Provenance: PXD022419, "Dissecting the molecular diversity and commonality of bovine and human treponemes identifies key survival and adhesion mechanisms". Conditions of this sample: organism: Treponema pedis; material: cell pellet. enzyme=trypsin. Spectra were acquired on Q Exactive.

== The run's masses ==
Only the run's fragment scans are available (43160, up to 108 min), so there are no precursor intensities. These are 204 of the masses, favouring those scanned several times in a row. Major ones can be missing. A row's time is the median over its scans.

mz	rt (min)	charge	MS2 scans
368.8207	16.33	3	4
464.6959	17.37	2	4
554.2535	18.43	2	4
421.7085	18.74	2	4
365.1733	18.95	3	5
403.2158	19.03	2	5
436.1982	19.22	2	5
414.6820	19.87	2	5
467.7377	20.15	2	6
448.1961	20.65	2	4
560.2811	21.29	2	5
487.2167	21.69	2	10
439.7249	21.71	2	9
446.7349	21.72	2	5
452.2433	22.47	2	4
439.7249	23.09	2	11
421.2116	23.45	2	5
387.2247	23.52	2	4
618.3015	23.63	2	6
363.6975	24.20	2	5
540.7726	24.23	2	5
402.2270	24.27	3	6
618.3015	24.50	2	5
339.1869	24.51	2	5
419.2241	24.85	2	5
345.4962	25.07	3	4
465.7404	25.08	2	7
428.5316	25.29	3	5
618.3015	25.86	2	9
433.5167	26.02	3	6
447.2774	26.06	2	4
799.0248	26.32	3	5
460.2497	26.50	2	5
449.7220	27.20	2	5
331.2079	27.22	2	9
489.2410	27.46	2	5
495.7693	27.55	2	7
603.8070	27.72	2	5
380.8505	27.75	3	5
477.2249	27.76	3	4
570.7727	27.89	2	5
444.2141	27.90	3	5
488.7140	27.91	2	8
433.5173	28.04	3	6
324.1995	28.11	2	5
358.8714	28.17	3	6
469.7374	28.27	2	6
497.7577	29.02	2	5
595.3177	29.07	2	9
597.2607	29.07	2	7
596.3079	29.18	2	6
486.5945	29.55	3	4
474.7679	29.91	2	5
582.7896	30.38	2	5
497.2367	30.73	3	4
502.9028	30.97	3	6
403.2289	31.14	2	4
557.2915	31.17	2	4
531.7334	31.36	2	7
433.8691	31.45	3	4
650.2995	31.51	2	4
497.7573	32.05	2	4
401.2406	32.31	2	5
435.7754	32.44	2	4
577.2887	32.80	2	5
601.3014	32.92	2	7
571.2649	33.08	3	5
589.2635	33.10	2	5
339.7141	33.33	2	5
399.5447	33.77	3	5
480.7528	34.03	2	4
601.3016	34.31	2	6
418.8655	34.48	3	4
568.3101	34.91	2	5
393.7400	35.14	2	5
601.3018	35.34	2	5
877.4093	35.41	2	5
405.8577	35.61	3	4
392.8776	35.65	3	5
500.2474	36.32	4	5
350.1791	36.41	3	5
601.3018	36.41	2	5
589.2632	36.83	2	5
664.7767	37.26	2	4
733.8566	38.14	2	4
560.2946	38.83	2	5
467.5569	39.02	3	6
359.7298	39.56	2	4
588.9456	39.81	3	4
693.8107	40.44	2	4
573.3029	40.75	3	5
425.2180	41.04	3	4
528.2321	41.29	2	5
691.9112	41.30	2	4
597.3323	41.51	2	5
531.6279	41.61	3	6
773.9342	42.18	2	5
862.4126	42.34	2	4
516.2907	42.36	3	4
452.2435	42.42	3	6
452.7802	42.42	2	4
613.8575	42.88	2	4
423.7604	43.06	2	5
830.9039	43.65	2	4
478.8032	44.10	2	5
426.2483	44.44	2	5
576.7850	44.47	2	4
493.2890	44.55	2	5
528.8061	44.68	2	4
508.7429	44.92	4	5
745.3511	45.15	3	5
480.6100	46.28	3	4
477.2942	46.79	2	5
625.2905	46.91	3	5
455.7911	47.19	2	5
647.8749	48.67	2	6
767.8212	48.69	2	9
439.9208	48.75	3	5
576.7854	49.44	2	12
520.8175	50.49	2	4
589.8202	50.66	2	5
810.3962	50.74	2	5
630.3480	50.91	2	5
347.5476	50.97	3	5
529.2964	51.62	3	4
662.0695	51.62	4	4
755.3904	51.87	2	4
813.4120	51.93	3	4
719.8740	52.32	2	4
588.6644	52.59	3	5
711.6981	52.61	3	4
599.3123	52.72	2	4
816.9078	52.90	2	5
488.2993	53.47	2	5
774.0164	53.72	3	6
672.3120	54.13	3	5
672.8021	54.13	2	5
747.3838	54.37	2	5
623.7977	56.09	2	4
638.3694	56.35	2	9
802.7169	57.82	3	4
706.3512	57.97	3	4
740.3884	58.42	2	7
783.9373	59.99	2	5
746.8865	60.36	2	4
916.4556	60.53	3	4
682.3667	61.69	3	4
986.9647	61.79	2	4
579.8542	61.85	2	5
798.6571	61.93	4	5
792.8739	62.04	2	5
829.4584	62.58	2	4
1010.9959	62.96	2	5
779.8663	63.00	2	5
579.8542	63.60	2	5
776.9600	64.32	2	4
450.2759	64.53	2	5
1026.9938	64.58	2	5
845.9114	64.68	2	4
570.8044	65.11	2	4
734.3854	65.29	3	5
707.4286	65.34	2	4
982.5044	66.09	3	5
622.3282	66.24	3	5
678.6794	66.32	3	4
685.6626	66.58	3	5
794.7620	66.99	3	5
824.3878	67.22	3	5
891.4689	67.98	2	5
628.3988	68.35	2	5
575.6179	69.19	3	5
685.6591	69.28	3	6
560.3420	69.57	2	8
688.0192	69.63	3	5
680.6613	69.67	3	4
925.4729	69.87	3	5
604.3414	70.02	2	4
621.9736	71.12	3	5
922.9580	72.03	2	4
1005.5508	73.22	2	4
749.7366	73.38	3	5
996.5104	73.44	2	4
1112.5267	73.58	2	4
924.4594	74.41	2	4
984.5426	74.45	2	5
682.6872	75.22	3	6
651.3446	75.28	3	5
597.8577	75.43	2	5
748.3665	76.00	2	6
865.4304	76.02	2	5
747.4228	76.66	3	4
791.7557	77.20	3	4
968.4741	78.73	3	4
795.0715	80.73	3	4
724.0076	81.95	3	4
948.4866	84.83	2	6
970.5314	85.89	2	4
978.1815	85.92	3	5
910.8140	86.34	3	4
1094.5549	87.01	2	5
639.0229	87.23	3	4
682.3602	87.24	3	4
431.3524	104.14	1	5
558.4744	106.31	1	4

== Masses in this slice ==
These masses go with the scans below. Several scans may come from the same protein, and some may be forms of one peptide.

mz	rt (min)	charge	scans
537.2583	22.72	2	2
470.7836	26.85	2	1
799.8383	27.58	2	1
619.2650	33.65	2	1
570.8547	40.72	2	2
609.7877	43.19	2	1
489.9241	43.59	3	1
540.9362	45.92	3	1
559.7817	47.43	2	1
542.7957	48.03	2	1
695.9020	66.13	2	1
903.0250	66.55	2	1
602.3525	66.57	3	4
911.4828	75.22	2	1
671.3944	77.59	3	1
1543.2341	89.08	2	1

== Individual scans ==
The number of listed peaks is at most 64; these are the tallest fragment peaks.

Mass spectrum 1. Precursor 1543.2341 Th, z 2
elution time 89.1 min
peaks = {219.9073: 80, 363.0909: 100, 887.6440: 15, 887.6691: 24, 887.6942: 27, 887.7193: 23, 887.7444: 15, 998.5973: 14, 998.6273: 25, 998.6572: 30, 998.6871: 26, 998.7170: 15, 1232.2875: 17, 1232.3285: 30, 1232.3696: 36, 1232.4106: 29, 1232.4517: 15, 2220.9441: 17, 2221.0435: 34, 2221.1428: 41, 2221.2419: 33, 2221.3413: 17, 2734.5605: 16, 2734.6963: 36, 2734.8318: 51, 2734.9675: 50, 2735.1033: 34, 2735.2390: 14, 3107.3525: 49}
Annotation: none made
Possible peptides: no reliable match

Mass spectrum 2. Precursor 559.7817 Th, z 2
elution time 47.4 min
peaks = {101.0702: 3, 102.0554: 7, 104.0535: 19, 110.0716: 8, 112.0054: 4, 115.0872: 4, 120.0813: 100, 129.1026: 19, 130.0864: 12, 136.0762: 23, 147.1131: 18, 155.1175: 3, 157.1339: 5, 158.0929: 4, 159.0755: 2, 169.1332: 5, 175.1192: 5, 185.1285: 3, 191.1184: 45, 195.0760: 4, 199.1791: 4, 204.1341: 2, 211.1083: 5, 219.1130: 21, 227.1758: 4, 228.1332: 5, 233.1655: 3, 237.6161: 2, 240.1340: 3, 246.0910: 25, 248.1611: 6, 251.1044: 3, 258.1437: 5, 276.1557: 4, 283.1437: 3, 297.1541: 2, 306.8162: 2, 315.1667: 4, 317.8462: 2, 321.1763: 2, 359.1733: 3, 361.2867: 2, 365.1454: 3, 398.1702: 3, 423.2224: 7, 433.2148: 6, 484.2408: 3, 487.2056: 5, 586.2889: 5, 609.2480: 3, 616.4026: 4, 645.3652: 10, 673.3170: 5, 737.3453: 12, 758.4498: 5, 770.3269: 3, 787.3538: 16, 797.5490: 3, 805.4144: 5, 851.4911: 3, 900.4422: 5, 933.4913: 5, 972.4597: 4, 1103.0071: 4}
Annotation: y1 = 147.1131 | y2 = 276.1557 | y3 = 423.2224 | y4 = 586.2889 | y5 = 673.3170 | y6 = 787.3538 | y7 = 900.4422 | b2 = 219.1130 | b8 = 972.4597 | y1-18 = 129.1026 | y1-17 = 130.0864 | y2-18 = 258.1437 | y6-17 = 770.3269 | a2 = 191.1184 | int. LN = 228.1332 | int. SY = 251.1044 | int. LNS-18 = 297.1541 | int. LNS = 315.1667 | int. NSY = 365.1454 | int. SYF = 398.1702 | Imm-E = 102.0554 | Imm-F = 120.0813 | Imm-Y = 136.0762
Possible peptides:
1. AFLNSYFEK (high, 99%)
Source protein: Chorismate synthase (aroC, S5ZVX2, Treponema pedis)
Further peaks fit a co-eluting peptide: MNILLVGSGGR (2+, m/z 558.82): y1 = 175.1192 | b2 = 246.0910 | b3 = 359.1733 | y5 = 433.2148 | y7 = 645.3652 | y8 = 758.4498

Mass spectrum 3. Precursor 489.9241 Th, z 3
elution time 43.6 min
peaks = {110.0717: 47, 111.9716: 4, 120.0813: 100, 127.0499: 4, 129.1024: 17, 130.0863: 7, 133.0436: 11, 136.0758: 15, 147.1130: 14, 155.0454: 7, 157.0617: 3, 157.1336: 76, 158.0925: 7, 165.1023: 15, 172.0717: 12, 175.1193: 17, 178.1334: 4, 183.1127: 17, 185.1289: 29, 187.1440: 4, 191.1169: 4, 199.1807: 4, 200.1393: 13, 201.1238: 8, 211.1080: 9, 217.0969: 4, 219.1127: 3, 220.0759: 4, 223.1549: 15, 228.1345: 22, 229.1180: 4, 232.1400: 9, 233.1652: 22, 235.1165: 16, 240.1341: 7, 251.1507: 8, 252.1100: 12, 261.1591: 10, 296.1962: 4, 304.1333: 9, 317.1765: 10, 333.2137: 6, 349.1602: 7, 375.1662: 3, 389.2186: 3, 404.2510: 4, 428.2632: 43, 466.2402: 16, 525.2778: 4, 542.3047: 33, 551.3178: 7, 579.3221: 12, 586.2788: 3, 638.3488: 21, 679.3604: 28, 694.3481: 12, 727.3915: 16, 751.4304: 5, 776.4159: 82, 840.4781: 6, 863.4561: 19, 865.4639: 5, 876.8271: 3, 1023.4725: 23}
Annotation: y1 = 175.1193 | y2 = 232.1400 | y4 = 428.2632 | y5 = 542.3047 | y6 = 679.3604 | y7 = 776.4159 | y8 = 863.4561 | y9 = 1023.4725 | y12^3 = 466.2402 | b2 = 185.1289 | y1-17 = 158.0925 | y5-17 = 525.2778 | a2 = 157.1336 | int. LF-28 = 233.1652 | int. HN = 252.1100 | int. LF = 261.1591 | int. PHN = 349.1602 | Imm-H = 110.0717 | Imm-F = 120.0813 | Imm-C(cam) = 133.0436
Possible peptides:
1. ALLFC(cam)SPHNPVGR (high, 99%)
Source protein: cysteine-S-conjugate beta-lyase (HMPREF9195_01017, A0AA87TF61, Treponema medium)
Further peaks fit a co-eluting peptide: LNISFASVK (2+, m/z 489.79): y1 = 147.1130 | b2 = 228.1345 | y3 = 333.2137 | y4 = 404.2510 | y5 = 551.3178 | y6 = 638.3488 | y7 = 751.4304

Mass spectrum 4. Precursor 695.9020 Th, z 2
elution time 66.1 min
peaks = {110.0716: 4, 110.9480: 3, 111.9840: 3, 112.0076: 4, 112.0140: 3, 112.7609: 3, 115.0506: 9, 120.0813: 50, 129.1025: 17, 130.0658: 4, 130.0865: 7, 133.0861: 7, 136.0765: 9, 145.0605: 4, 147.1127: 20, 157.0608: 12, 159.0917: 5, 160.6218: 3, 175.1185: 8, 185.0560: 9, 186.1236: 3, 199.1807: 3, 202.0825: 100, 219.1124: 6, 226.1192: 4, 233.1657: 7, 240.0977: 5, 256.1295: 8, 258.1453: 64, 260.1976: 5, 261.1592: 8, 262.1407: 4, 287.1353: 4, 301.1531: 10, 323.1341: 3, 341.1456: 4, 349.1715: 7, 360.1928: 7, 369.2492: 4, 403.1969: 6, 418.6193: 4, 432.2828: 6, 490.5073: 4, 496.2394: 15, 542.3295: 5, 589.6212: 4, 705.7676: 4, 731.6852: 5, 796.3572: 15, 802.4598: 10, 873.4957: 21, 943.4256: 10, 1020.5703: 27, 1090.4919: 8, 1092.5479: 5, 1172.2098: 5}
Annotation: y1 = 147.1127 | y2 = 260.1976 | y4 = 432.2828 | y7 = 802.4598 | y8 = 873.4957 | y9 = 1020.5703 | b2 = 145.0605 | b3 = 258.1453 | y1-18 = 129.1025 | y1-17 = 130.0865 | y5-18 = 542.3295 | Imm-F = 120.0813
Possible peptides:
1. SGLLFALEQTALK (high, 99%)
Source protein: CopG family transcriptional regulator (TPE_0332, S5ZXX5, Treponema pedis)

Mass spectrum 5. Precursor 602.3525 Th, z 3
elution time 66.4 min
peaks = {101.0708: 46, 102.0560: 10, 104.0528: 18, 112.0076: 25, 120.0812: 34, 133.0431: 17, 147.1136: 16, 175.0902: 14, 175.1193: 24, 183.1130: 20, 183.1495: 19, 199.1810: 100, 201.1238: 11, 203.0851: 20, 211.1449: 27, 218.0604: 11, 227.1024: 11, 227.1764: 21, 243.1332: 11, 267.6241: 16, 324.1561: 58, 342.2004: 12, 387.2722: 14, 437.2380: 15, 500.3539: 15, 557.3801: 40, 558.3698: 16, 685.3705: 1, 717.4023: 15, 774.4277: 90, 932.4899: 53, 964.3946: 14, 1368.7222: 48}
Annotation: y1 = 175.1193 | y3 = 387.2722 | y4 = 500.3539 | y5 = 557.3801 | y6 = 717.4023 | y7 = 774.4277 | y9 = 932.4899 | y13 = 1368.7222 | b2 = 227.1764 | a2 = 199.1810 | int. IS-18 = 183.1130 | int. IP-28 = 183.1495 | int. IS = 201.1238 | int. IP = 211.1449 | int. GC(cam) = 218.0604 | int. PE = 227.1024 | int. EI = 243.1332 | int. PPE = 324.1561 | int. LPPE = 437.2380 | Imm-E = 102.0560 | Imm-C(cam) = 133.0431
Possible peptides:
1. LIPLPPEISAGC(cam)GLVLR (high, 99%)
Source protein: Putative Se/S carrier protein-like domain-containing protein (TPE_1193, S5ZZI4, Treponema pedis)

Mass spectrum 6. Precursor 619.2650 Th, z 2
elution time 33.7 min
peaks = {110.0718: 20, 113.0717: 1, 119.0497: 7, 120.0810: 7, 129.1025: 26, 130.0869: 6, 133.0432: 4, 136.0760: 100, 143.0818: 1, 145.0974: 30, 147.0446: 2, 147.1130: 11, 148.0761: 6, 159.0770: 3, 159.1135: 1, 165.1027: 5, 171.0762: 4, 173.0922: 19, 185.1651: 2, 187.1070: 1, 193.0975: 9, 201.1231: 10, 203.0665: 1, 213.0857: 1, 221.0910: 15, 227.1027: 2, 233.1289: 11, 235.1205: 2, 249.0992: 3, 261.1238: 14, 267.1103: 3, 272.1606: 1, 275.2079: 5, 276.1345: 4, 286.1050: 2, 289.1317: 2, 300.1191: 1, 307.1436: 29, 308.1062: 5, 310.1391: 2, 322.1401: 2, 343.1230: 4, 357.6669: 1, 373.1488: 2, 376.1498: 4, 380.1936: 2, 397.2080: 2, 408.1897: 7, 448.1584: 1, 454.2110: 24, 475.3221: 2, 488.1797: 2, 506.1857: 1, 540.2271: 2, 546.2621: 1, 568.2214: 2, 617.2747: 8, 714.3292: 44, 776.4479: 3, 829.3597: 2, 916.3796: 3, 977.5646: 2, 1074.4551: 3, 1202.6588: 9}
Annotation: y1 = 147.1130 | y2 = 307.1436 | y3 = 454.2110 | y4 = 617.2747 | y5 = 714.3292 | y5^2 = 357.6669 | y6 = 829.3597 | y7 = 916.3796 | y9 = 1074.4551 | b2 = 221.0910 | b3 = 322.1401 | y1-18 = 129.1025 | y1-17 = 130.0869 | y2-18 = 289.1317 | b5-18 = 506.1857 | a2 = 193.0975 | int. GT = 159.0770 | int. SD = 203.0665 | int. DP = 213.0857 | int. PY-28 = 233.1289 | int. PY = 261.1238 | int. SDP = 300.1191 | int. FC(cam) = 308.1062 | int. DPY = 376.1498 | int. PYF = 408.1897 | int. PYFC(cam) = 568.2214 | Imm-F = 120.0810 | Imm-C(cam) = 133.0432 | Imm-Y = 136.0760
Possible peptides:
1. YGTSDPYFC(cam)K (high, 99%)
Source protein: Iron-sulfur cluster-binding protein (TPE_2393, S5ZQD3, Treponema pedis)
Further peaks fit a co-eluting peptide: TAVIEHPETVSVDSLKK (3+, m/z 618.34): b2 = 173.0922 | b3 = 272.1606 | y2 = 275.2079 | y4 = 475.3221 | y7 = 776.4479 | y11 = 1202.6588

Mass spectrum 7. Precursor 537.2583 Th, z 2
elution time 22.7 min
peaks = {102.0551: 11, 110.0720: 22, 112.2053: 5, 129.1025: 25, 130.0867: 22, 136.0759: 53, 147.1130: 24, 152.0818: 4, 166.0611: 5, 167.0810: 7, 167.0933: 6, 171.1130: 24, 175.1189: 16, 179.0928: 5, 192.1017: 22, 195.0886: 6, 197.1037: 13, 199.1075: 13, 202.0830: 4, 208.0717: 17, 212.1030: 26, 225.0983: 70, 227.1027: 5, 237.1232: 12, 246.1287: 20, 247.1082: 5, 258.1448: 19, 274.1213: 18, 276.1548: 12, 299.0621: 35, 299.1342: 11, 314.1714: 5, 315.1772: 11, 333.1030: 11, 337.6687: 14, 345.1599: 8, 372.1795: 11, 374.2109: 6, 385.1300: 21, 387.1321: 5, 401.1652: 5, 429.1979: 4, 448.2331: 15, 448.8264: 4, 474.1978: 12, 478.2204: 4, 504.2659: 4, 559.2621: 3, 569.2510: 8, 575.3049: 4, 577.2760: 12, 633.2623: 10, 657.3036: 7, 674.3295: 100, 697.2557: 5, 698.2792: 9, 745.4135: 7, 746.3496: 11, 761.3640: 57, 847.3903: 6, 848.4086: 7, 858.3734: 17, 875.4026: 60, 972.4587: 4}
Annotation: y1 = 175.1189 | y3 = 448.2331 | y4 = 577.2760 | y5 = 674.3295 | y5^2 = 337.6687 | y6 = 761.3640 | y7 = 875.4026 | y8 = 972.4587 | b2 = 199.1075 | y4-18 = 559.2621 | y5-17 = 657.3036 | y6-18^2 = 372.1795 | y7-17 = 858.3734 | y7-18^2 = 429.1979 | y8-17^2 = 478.2204 | a2 = 171.1130 | int. PNS = 299.1342 | int. PEC(cam) = 387.1321 | Imm-E = 102.0551
Possible peptides:
1. TPNSPEC(cam)IR (high, 99%)
Source protein: Iron-sulfur cluster-binding protein (TPE_2393, S5ZQD3, Treponema pedis)

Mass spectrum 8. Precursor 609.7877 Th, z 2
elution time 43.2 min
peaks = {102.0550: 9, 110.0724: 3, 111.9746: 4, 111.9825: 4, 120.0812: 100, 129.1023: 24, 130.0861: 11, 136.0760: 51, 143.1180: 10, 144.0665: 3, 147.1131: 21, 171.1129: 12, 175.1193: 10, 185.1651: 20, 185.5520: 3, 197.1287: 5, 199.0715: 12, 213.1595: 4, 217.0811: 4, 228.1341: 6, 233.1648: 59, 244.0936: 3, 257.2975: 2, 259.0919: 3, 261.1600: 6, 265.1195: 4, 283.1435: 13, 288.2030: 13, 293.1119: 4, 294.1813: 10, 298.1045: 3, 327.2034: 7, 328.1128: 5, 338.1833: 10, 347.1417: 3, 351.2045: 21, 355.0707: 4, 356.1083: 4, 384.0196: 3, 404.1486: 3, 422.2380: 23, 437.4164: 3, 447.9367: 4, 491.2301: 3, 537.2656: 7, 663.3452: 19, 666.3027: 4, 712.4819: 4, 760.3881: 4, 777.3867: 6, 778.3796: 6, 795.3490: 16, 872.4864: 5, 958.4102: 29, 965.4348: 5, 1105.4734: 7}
Annotation: y1 = 147.1131 | y2 = 294.1813 | y3 = 351.2045 | y4 = 422.2380 | y5 = 537.2656 | y6 = 666.3027 | y7 = 795.3490 | y8 = 958.4102 | y9 = 1105.4734 | b2 = 261.1600 | y1-18 = 129.1023 | y1-17 = 130.0861 | a2 = 233.1648 | int. DAG = 244.0936 | int. EE = 259.0919 | int. YE-28 = 265.1195 | int. YE = 293.1119 | Imm-E = 102.0550 | Imm-F = 120.0812 | Imm-Y = 136.0760
Possible peptides:
1. IFYEEDAGFK (high, 99%)
Source protein: GrdX protein (TPE_1875, S6A8S7, Treponema pedis)

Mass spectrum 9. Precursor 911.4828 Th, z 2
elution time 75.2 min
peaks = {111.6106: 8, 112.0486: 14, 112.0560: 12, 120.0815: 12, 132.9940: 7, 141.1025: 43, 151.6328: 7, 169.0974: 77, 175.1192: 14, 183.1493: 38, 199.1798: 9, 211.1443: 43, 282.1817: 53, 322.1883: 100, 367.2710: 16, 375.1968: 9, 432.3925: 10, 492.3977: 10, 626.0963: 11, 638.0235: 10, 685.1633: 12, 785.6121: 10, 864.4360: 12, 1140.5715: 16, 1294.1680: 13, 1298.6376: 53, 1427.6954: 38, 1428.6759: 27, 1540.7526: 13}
Annotation: y1 = 175.1192 | y2 = 322.1883 | y6 = 864.4360 | y8 = 1140.5715 | y11 = 1427.6954 | b2 = 169.0974 | b3 = 282.1817 | a2 = 141.1025 | int. PL-28 = 183.1493 | int. PL = 211.1443 | Imm-F = 120.0815
Possible peptides:
1. APLIEGTYLQWLDFR (high, 99%)
Source protein: cysteine-S-conjugate beta-lyase (HMPREF9195_01017, A0AA87TF61, Treponema medium)

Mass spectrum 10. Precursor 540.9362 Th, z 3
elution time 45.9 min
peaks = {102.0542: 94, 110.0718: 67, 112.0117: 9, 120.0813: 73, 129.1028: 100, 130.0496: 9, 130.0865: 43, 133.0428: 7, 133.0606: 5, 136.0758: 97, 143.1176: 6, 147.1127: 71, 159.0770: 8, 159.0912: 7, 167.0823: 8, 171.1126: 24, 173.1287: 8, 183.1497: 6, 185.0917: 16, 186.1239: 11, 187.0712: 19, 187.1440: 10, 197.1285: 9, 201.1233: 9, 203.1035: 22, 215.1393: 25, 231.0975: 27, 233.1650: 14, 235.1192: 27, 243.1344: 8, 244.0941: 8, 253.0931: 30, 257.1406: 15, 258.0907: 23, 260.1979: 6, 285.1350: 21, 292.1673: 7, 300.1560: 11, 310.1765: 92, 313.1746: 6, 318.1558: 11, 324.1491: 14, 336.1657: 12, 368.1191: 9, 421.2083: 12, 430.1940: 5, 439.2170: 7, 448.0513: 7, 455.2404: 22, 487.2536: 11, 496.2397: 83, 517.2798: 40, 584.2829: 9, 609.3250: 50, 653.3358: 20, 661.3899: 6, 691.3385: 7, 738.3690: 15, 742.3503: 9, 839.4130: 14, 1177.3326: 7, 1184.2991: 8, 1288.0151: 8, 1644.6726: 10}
Annotation: y1 = 147.1127 | y2 = 310.1765 | y3 = 439.2170 | y4 = 496.2397 | y5 = 609.3250 | y6 = 738.3690 | y7 = 839.4130 | b3 = 336.1657 | b6 = 653.3358 | y1-18 = 129.1028 | y1-17 = 130.0865 | y2-18 = 292.1673 | y3-18 = 421.2083 | b3-18 = 318.1558 | a2 = 171.1126 | int. GE-28 = 159.0770 | int. GE = 187.0712 | int. ET-28 = 203.1035 | int. LE-28 = 215.1393 | int. ET = 231.0975 | int. PH = 235.1192 | int. LE = 243.1344 | int. HF-28 = 257.1406 | int. HF = 285.1350 | int. GLE = 300.1560 | int. HFGL = 455.2404 | Imm-E = 102.0542 | Imm-H = 110.0718 | Imm-F = 120.0813 | Imm-Y = 136.0758
Possible peptides:
1. TPHFGLETEIGEYK (high, 99%)
Source protein: Transporter (TPE_2764, S6A5B9, Treponema pedis)

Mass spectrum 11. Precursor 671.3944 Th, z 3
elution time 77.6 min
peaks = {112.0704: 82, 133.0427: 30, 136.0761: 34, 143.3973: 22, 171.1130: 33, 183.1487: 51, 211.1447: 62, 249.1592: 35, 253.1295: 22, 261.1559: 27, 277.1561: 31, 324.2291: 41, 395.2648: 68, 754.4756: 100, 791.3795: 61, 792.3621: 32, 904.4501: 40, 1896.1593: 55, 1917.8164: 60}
Annotation: y2 = 261.1559 | y7 = 754.4756 | b2 = 277.1561 | b7 = 791.3795 | b8 = 904.4501 | a2 = 249.1592 | int. LPL = 324.2291 | int. ALPL = 395.2648 | Imm-C(cam) = 133.0427 | Imm-Y = 136.0761
Possible peptides:
1. YIC(cam)PSGILLGALPLIAVNK (fairly high, 90%)
Source protein: Iron-sulfur cluster-binding protein (TPE_2393, S5ZQD3, Treponema pedis)

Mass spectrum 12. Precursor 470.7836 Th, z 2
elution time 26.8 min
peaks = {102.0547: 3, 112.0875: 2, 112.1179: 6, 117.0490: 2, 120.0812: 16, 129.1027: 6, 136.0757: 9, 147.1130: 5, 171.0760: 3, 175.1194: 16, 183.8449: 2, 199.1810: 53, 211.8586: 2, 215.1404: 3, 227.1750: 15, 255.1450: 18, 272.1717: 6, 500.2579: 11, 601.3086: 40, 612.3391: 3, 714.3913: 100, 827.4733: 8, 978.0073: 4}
Annotation: y1 = 175.1194 | y2 = 272.1717 | y4 = 500.2579 | y5 = 601.3086 | y6 = 714.3913 | y7 = 827.4733 | b2 = 227.1750 | y2-17 = 255.1450 | a2 = 199.1810 | int. IT = 215.1404 | Imm-R-17 = 112.0875
Possible peptides:
1. IIITNNPR (high, 99%)
Source protein: GrdX protein (TPE_1875, S6A8S7, Treponema pedis)

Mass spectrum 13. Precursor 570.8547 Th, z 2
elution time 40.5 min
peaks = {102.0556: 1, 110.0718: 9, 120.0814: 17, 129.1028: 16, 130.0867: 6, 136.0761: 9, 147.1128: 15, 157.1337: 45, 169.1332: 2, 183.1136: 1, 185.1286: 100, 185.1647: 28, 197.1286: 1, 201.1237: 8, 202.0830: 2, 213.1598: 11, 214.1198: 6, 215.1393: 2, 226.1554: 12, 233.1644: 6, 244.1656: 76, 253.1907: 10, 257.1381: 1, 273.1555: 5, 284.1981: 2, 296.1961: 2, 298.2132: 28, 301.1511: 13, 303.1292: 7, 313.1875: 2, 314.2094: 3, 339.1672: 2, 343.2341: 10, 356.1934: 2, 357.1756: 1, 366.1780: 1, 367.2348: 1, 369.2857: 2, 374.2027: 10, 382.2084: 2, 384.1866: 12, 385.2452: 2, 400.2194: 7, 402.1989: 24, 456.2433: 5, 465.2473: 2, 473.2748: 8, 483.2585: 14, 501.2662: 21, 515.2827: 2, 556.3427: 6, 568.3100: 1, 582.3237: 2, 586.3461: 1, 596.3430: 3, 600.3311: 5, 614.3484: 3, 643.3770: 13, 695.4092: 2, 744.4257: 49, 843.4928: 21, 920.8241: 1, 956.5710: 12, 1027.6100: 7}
Annotation: y1 = 147.1128 | y2 = 244.1656 | y3 = 343.2341 | y6 = 556.3427 | y7 = 643.3770 | y8 = 744.4257 | y9 = 843.4928 | y10 = 956.5710 | y11 = 1027.6100 | b2 = 185.1286 | b3 = 298.2132 | y1-18 = 129.1028 | y1-17 = 130.0867 | y2-18 = 226.1554 | y7-18^2 = 313.1875 | a2 = 157.1337 | int. VP-28 = 169.1332 | int. VT-18 = 183.1136 | int. LV-28 = 185.1647 | int. VP = 197.1286 | int. VT = 201.1237 | int. SGG = 202.0830 | int. LV = 213.1598 | int. GGV = 214.1198 | int. ALV = 284.1981 | int. VVP = 296.1961 | int. SGGV = 301.1511 | int. TSGG = 303.1292 | int. LVT = 314.2094 | int. ALVT = 385.2452
Possible peptides:
1. IALVTSGGVVPK (high, 99%)
Source protein: Glycine/betaine/sarcosine/D-proline reductase family selenoprotein B (HMPREF9195_00486, A0AA87TFR0, Treponema medium)

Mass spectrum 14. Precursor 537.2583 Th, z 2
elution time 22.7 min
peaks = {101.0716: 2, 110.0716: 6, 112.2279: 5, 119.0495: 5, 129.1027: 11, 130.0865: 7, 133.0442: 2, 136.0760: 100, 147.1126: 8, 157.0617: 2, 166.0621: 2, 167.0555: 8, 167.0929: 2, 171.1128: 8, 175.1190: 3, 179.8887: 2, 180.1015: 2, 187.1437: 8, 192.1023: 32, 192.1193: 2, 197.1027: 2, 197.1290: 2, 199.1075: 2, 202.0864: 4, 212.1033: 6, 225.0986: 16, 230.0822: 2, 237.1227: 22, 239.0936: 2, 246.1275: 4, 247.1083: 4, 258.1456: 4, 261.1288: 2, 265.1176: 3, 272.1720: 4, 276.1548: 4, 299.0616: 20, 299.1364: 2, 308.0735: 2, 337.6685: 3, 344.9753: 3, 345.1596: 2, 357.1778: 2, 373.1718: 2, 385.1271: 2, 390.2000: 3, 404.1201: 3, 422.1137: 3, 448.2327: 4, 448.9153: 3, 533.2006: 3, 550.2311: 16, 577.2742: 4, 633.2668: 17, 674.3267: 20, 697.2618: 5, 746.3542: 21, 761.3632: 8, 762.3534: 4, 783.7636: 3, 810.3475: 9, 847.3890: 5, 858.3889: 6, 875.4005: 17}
The same precursor as scan 7 and at about the same time. Recurring here: that scan's b2, y1, y3, y4, y5, y5^2, y6 and y7.
Annotation: y1 = 175.1190 | y3 = 448.2327 | y4 = 577.2742 | y5 = 674.3267 | y5^2 = 337.6685 | y6 = 761.3632 | y7 = 875.4005 | b2 = 199.1075 | a2 = 171.1128 | Imm-C(cam) = 133.0442
Possible peptides:
1. TPNSPEC(cam)IR (high, 99%)
Source protein: Iron-sulfur cluster-binding protein (TPE_2393, S5ZQD3, Treponema pedis)
Further peaks fit a co-eluting peptide: YTLM(ox)C(cam)NEK (2+, m/z 537.73): y1 = 147.1126 | b2 = 265.1176 | y2 = 276.1548 | y3 = 390.2000 | y4 = 550.2311 | y5 = 697.2618 | y6 = 810.3475

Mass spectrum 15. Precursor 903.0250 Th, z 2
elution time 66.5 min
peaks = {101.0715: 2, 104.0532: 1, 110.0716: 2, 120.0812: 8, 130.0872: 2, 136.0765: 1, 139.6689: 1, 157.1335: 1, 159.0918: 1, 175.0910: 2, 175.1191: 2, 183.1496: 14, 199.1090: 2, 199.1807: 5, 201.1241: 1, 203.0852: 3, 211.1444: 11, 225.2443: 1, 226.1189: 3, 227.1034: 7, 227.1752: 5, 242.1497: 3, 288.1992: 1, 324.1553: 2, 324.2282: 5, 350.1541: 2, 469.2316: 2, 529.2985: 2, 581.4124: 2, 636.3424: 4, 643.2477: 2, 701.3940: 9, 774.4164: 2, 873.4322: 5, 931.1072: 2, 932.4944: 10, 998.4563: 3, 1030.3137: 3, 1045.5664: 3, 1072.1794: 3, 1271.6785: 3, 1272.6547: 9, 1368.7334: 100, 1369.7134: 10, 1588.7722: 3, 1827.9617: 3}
The same neutral mass as scan 5, in a different charge state and at about the same time. Shared peaks include that scan's b2, y1, y9 and y13.
Annotation: y1 = 175.1191 | y2 = 288.1992 | y9 = 932.4944 | y12 = 1271.6785 | y12^2 = 636.3424 | y13 = 1368.7334 | b2 = 227.1752 | b3 = 324.2282 | a2 = 199.1807 | int. IP-28 = 183.1496 | int. PE-28 = 199.1090 | int. IS = 201.1241 | int. IP = 211.1444 | int. PE = 227.1034 | int. PPE = 324.1553
Possible peptides:
1. LIPLPPEISAGC(cam)GLVLR (high, 99%)
Source protein: Putative Se/S carrier protein-like domain-containing protein (TPE_1193, S5ZZI4, Treponema pedis)

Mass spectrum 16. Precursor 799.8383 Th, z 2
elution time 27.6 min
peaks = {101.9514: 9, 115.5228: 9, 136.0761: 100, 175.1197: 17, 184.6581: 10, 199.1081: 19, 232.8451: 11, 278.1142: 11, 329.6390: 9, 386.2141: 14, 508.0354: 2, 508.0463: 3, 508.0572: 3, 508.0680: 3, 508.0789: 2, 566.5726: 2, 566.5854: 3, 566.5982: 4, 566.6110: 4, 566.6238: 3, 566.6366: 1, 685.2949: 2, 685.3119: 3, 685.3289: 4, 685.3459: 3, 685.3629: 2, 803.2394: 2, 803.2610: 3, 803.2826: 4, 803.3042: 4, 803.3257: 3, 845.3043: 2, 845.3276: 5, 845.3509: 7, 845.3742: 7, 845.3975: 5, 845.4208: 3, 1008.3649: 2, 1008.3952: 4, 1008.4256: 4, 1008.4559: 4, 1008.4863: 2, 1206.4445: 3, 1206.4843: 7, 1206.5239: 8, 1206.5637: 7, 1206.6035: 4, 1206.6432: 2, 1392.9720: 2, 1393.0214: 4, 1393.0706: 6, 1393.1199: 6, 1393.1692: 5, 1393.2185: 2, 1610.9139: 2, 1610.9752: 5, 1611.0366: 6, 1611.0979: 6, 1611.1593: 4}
Annotation: y1 = 175.1197 | y3 = 386.2141 | y6 = 685.3459 | y7 = 845.3742 | y8 = 1008.4256 | y10 = 1206.5239 | b3 = 278.1142 | int. PT = 199.1081 | Imm-Y = 136.0761
Possible peptides:
1. GGYDPTYC(cam)NANPNR (high, 99%)
Source protein: Glycine/betaine/sarcosine/D-proline reductase family selenoprotein B (HMPREF9195_00486, A0AA87TFR0, Treponema medium)

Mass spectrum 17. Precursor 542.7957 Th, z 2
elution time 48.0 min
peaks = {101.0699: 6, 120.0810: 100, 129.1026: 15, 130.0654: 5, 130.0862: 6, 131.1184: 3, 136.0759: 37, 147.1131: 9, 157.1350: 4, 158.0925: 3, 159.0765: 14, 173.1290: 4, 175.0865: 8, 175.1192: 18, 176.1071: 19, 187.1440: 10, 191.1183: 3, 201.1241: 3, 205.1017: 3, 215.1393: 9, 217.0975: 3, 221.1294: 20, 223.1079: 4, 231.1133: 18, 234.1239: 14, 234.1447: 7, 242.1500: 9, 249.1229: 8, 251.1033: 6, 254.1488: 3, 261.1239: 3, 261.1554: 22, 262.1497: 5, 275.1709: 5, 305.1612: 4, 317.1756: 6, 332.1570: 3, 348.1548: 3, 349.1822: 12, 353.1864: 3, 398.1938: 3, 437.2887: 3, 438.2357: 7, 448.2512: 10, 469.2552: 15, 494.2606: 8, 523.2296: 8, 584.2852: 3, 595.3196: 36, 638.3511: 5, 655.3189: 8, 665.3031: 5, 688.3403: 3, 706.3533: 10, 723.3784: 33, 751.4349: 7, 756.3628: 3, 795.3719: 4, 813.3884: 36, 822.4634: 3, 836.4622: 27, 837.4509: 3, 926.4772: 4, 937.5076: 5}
Annotation: y1 = 175.1192 | y2 = 262.1497 | y3 = 349.1822 | y4 = 448.2512 | y5 = 595.3196 | y6 = 723.3784 | y7 = 836.4622 | y8 = 937.5076 | y8^2 = 469.2552 | b2 = 249.1229 | y1-17 = 158.0925 | y3-17 = 332.1570 | y6-17 = 706.3533 | y6-18^2 = 353.1864 | b2-18 = 231.1133 | a2 = 221.1294 | int. TL-28 = 187.1440 | int. TL = 215.1393 | int. LQ = 242.1500 | Imm-Q = 101.0699 | Imm-F = 120.0810
Possible peptides:
1. FTLQFVSSR (high, 99%)
Source protein: GrdX protein (TPE_1875, S6A8S7, Treponema pedis)
Further peaks fit a co-eluting peptide: SALGTADFFR (2+, m/z 542.78): b2 = 159.0765 | y4 = 584.2852 | y5 = 655.3189 | y6 = 756.3628 | y7 = 813.3884 | y8 = 926.4772

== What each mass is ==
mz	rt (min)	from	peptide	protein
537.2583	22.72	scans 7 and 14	TPNSPEC(cam)IR	Iron-sulfur cluster-binding protein (S5ZQD3)
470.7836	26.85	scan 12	IIITNNPR	GrdX protein (S6A8S7)
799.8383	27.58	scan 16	GGYDPTYC(cam)NANPNR	Glycine/betaine/sarcosine/D-proline reductase family selenoprotein B (A0AA87TFR0)
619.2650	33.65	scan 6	YGTSDPYFC(cam)K	Iron-sulfur cluster-binding protein (S5ZQD3)
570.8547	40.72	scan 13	IALVTSGGVVPK	Glycine/betaine/sarcosine/D-proline reductase family selenoprotein B (A0AA87TFR0)
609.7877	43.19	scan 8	IFYEEDAGFK	GrdX protein (S6A8S7)
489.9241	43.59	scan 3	ALLFC(cam)SPHNPVGR	cysteine-S-conjugate beta-lyase (A0AA87TF61)
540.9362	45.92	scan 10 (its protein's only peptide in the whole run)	TPHFGLETEIGEYK	Transporter (S6A5B9) (rests on one peptide)
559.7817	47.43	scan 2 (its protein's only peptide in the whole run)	AFLNSYFEK	aroC (rests on one peptide)
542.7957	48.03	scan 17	FTLQFVSSR	GrdX protein (S6A8S7)
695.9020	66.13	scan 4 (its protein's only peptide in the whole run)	SGLLFALEQTALK	CopG family transcriptional regulator (S5ZXX5) (rests on one peptide)
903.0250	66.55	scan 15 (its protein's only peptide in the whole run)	LIPLPPEISAGC(cam)GLVLR	Putative Se/S carrier protein-like domain-containing protein (S5ZZI4) (rests on one peptide)
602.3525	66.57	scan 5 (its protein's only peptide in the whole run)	LIPLPPEISAGC(cam)GLVLR	Putative Se/S carrier protein-like domain-containing protein (S5ZZI4) (rests on one peptide)
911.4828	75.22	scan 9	APLIEGTYLQWLDFR	cysteine-S-conjugate beta-lyase (A0AA87TF61)
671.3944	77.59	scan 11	YIC(cam)PSGILLGALPLIAVNK	Iron-sulfur cluster-binding protein (S5ZQD3)
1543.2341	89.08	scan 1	no label	-

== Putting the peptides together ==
- Scans 3 and 9: 2 peptides of cysteine-S-conjugate beta-lyase (HMPREF9195_01017, A0AA87TF61, Treponema medium). These scans cover residues 167-179 and 319-333 of its 396 residues.
- Scans 6, 7, 11 and 14: 3 peptides of Iron-sulfur cluster-binding protein (TPE_2393, S5ZQD3, Treponema pedis). These scans cover residues 149-177 and 255-263 of its 310 residues.
- Scans 8, 12 and 17: 3 peptides of GrdX protein (TPE_1875, S6A8S7, Treponema pedis). These scans cover residues 8-15, 18-27 and 30-38 of its 127 residues.
- Scans 13 and 16: 2 peptides of Glycine/betaine/sarcosine/D-proline reductase family selenoprotein B (HMPREF9195_00486, A0AA87TFR0, Treponema medium). These scans cover residues 226-237 and 272-285 of its 345 residues.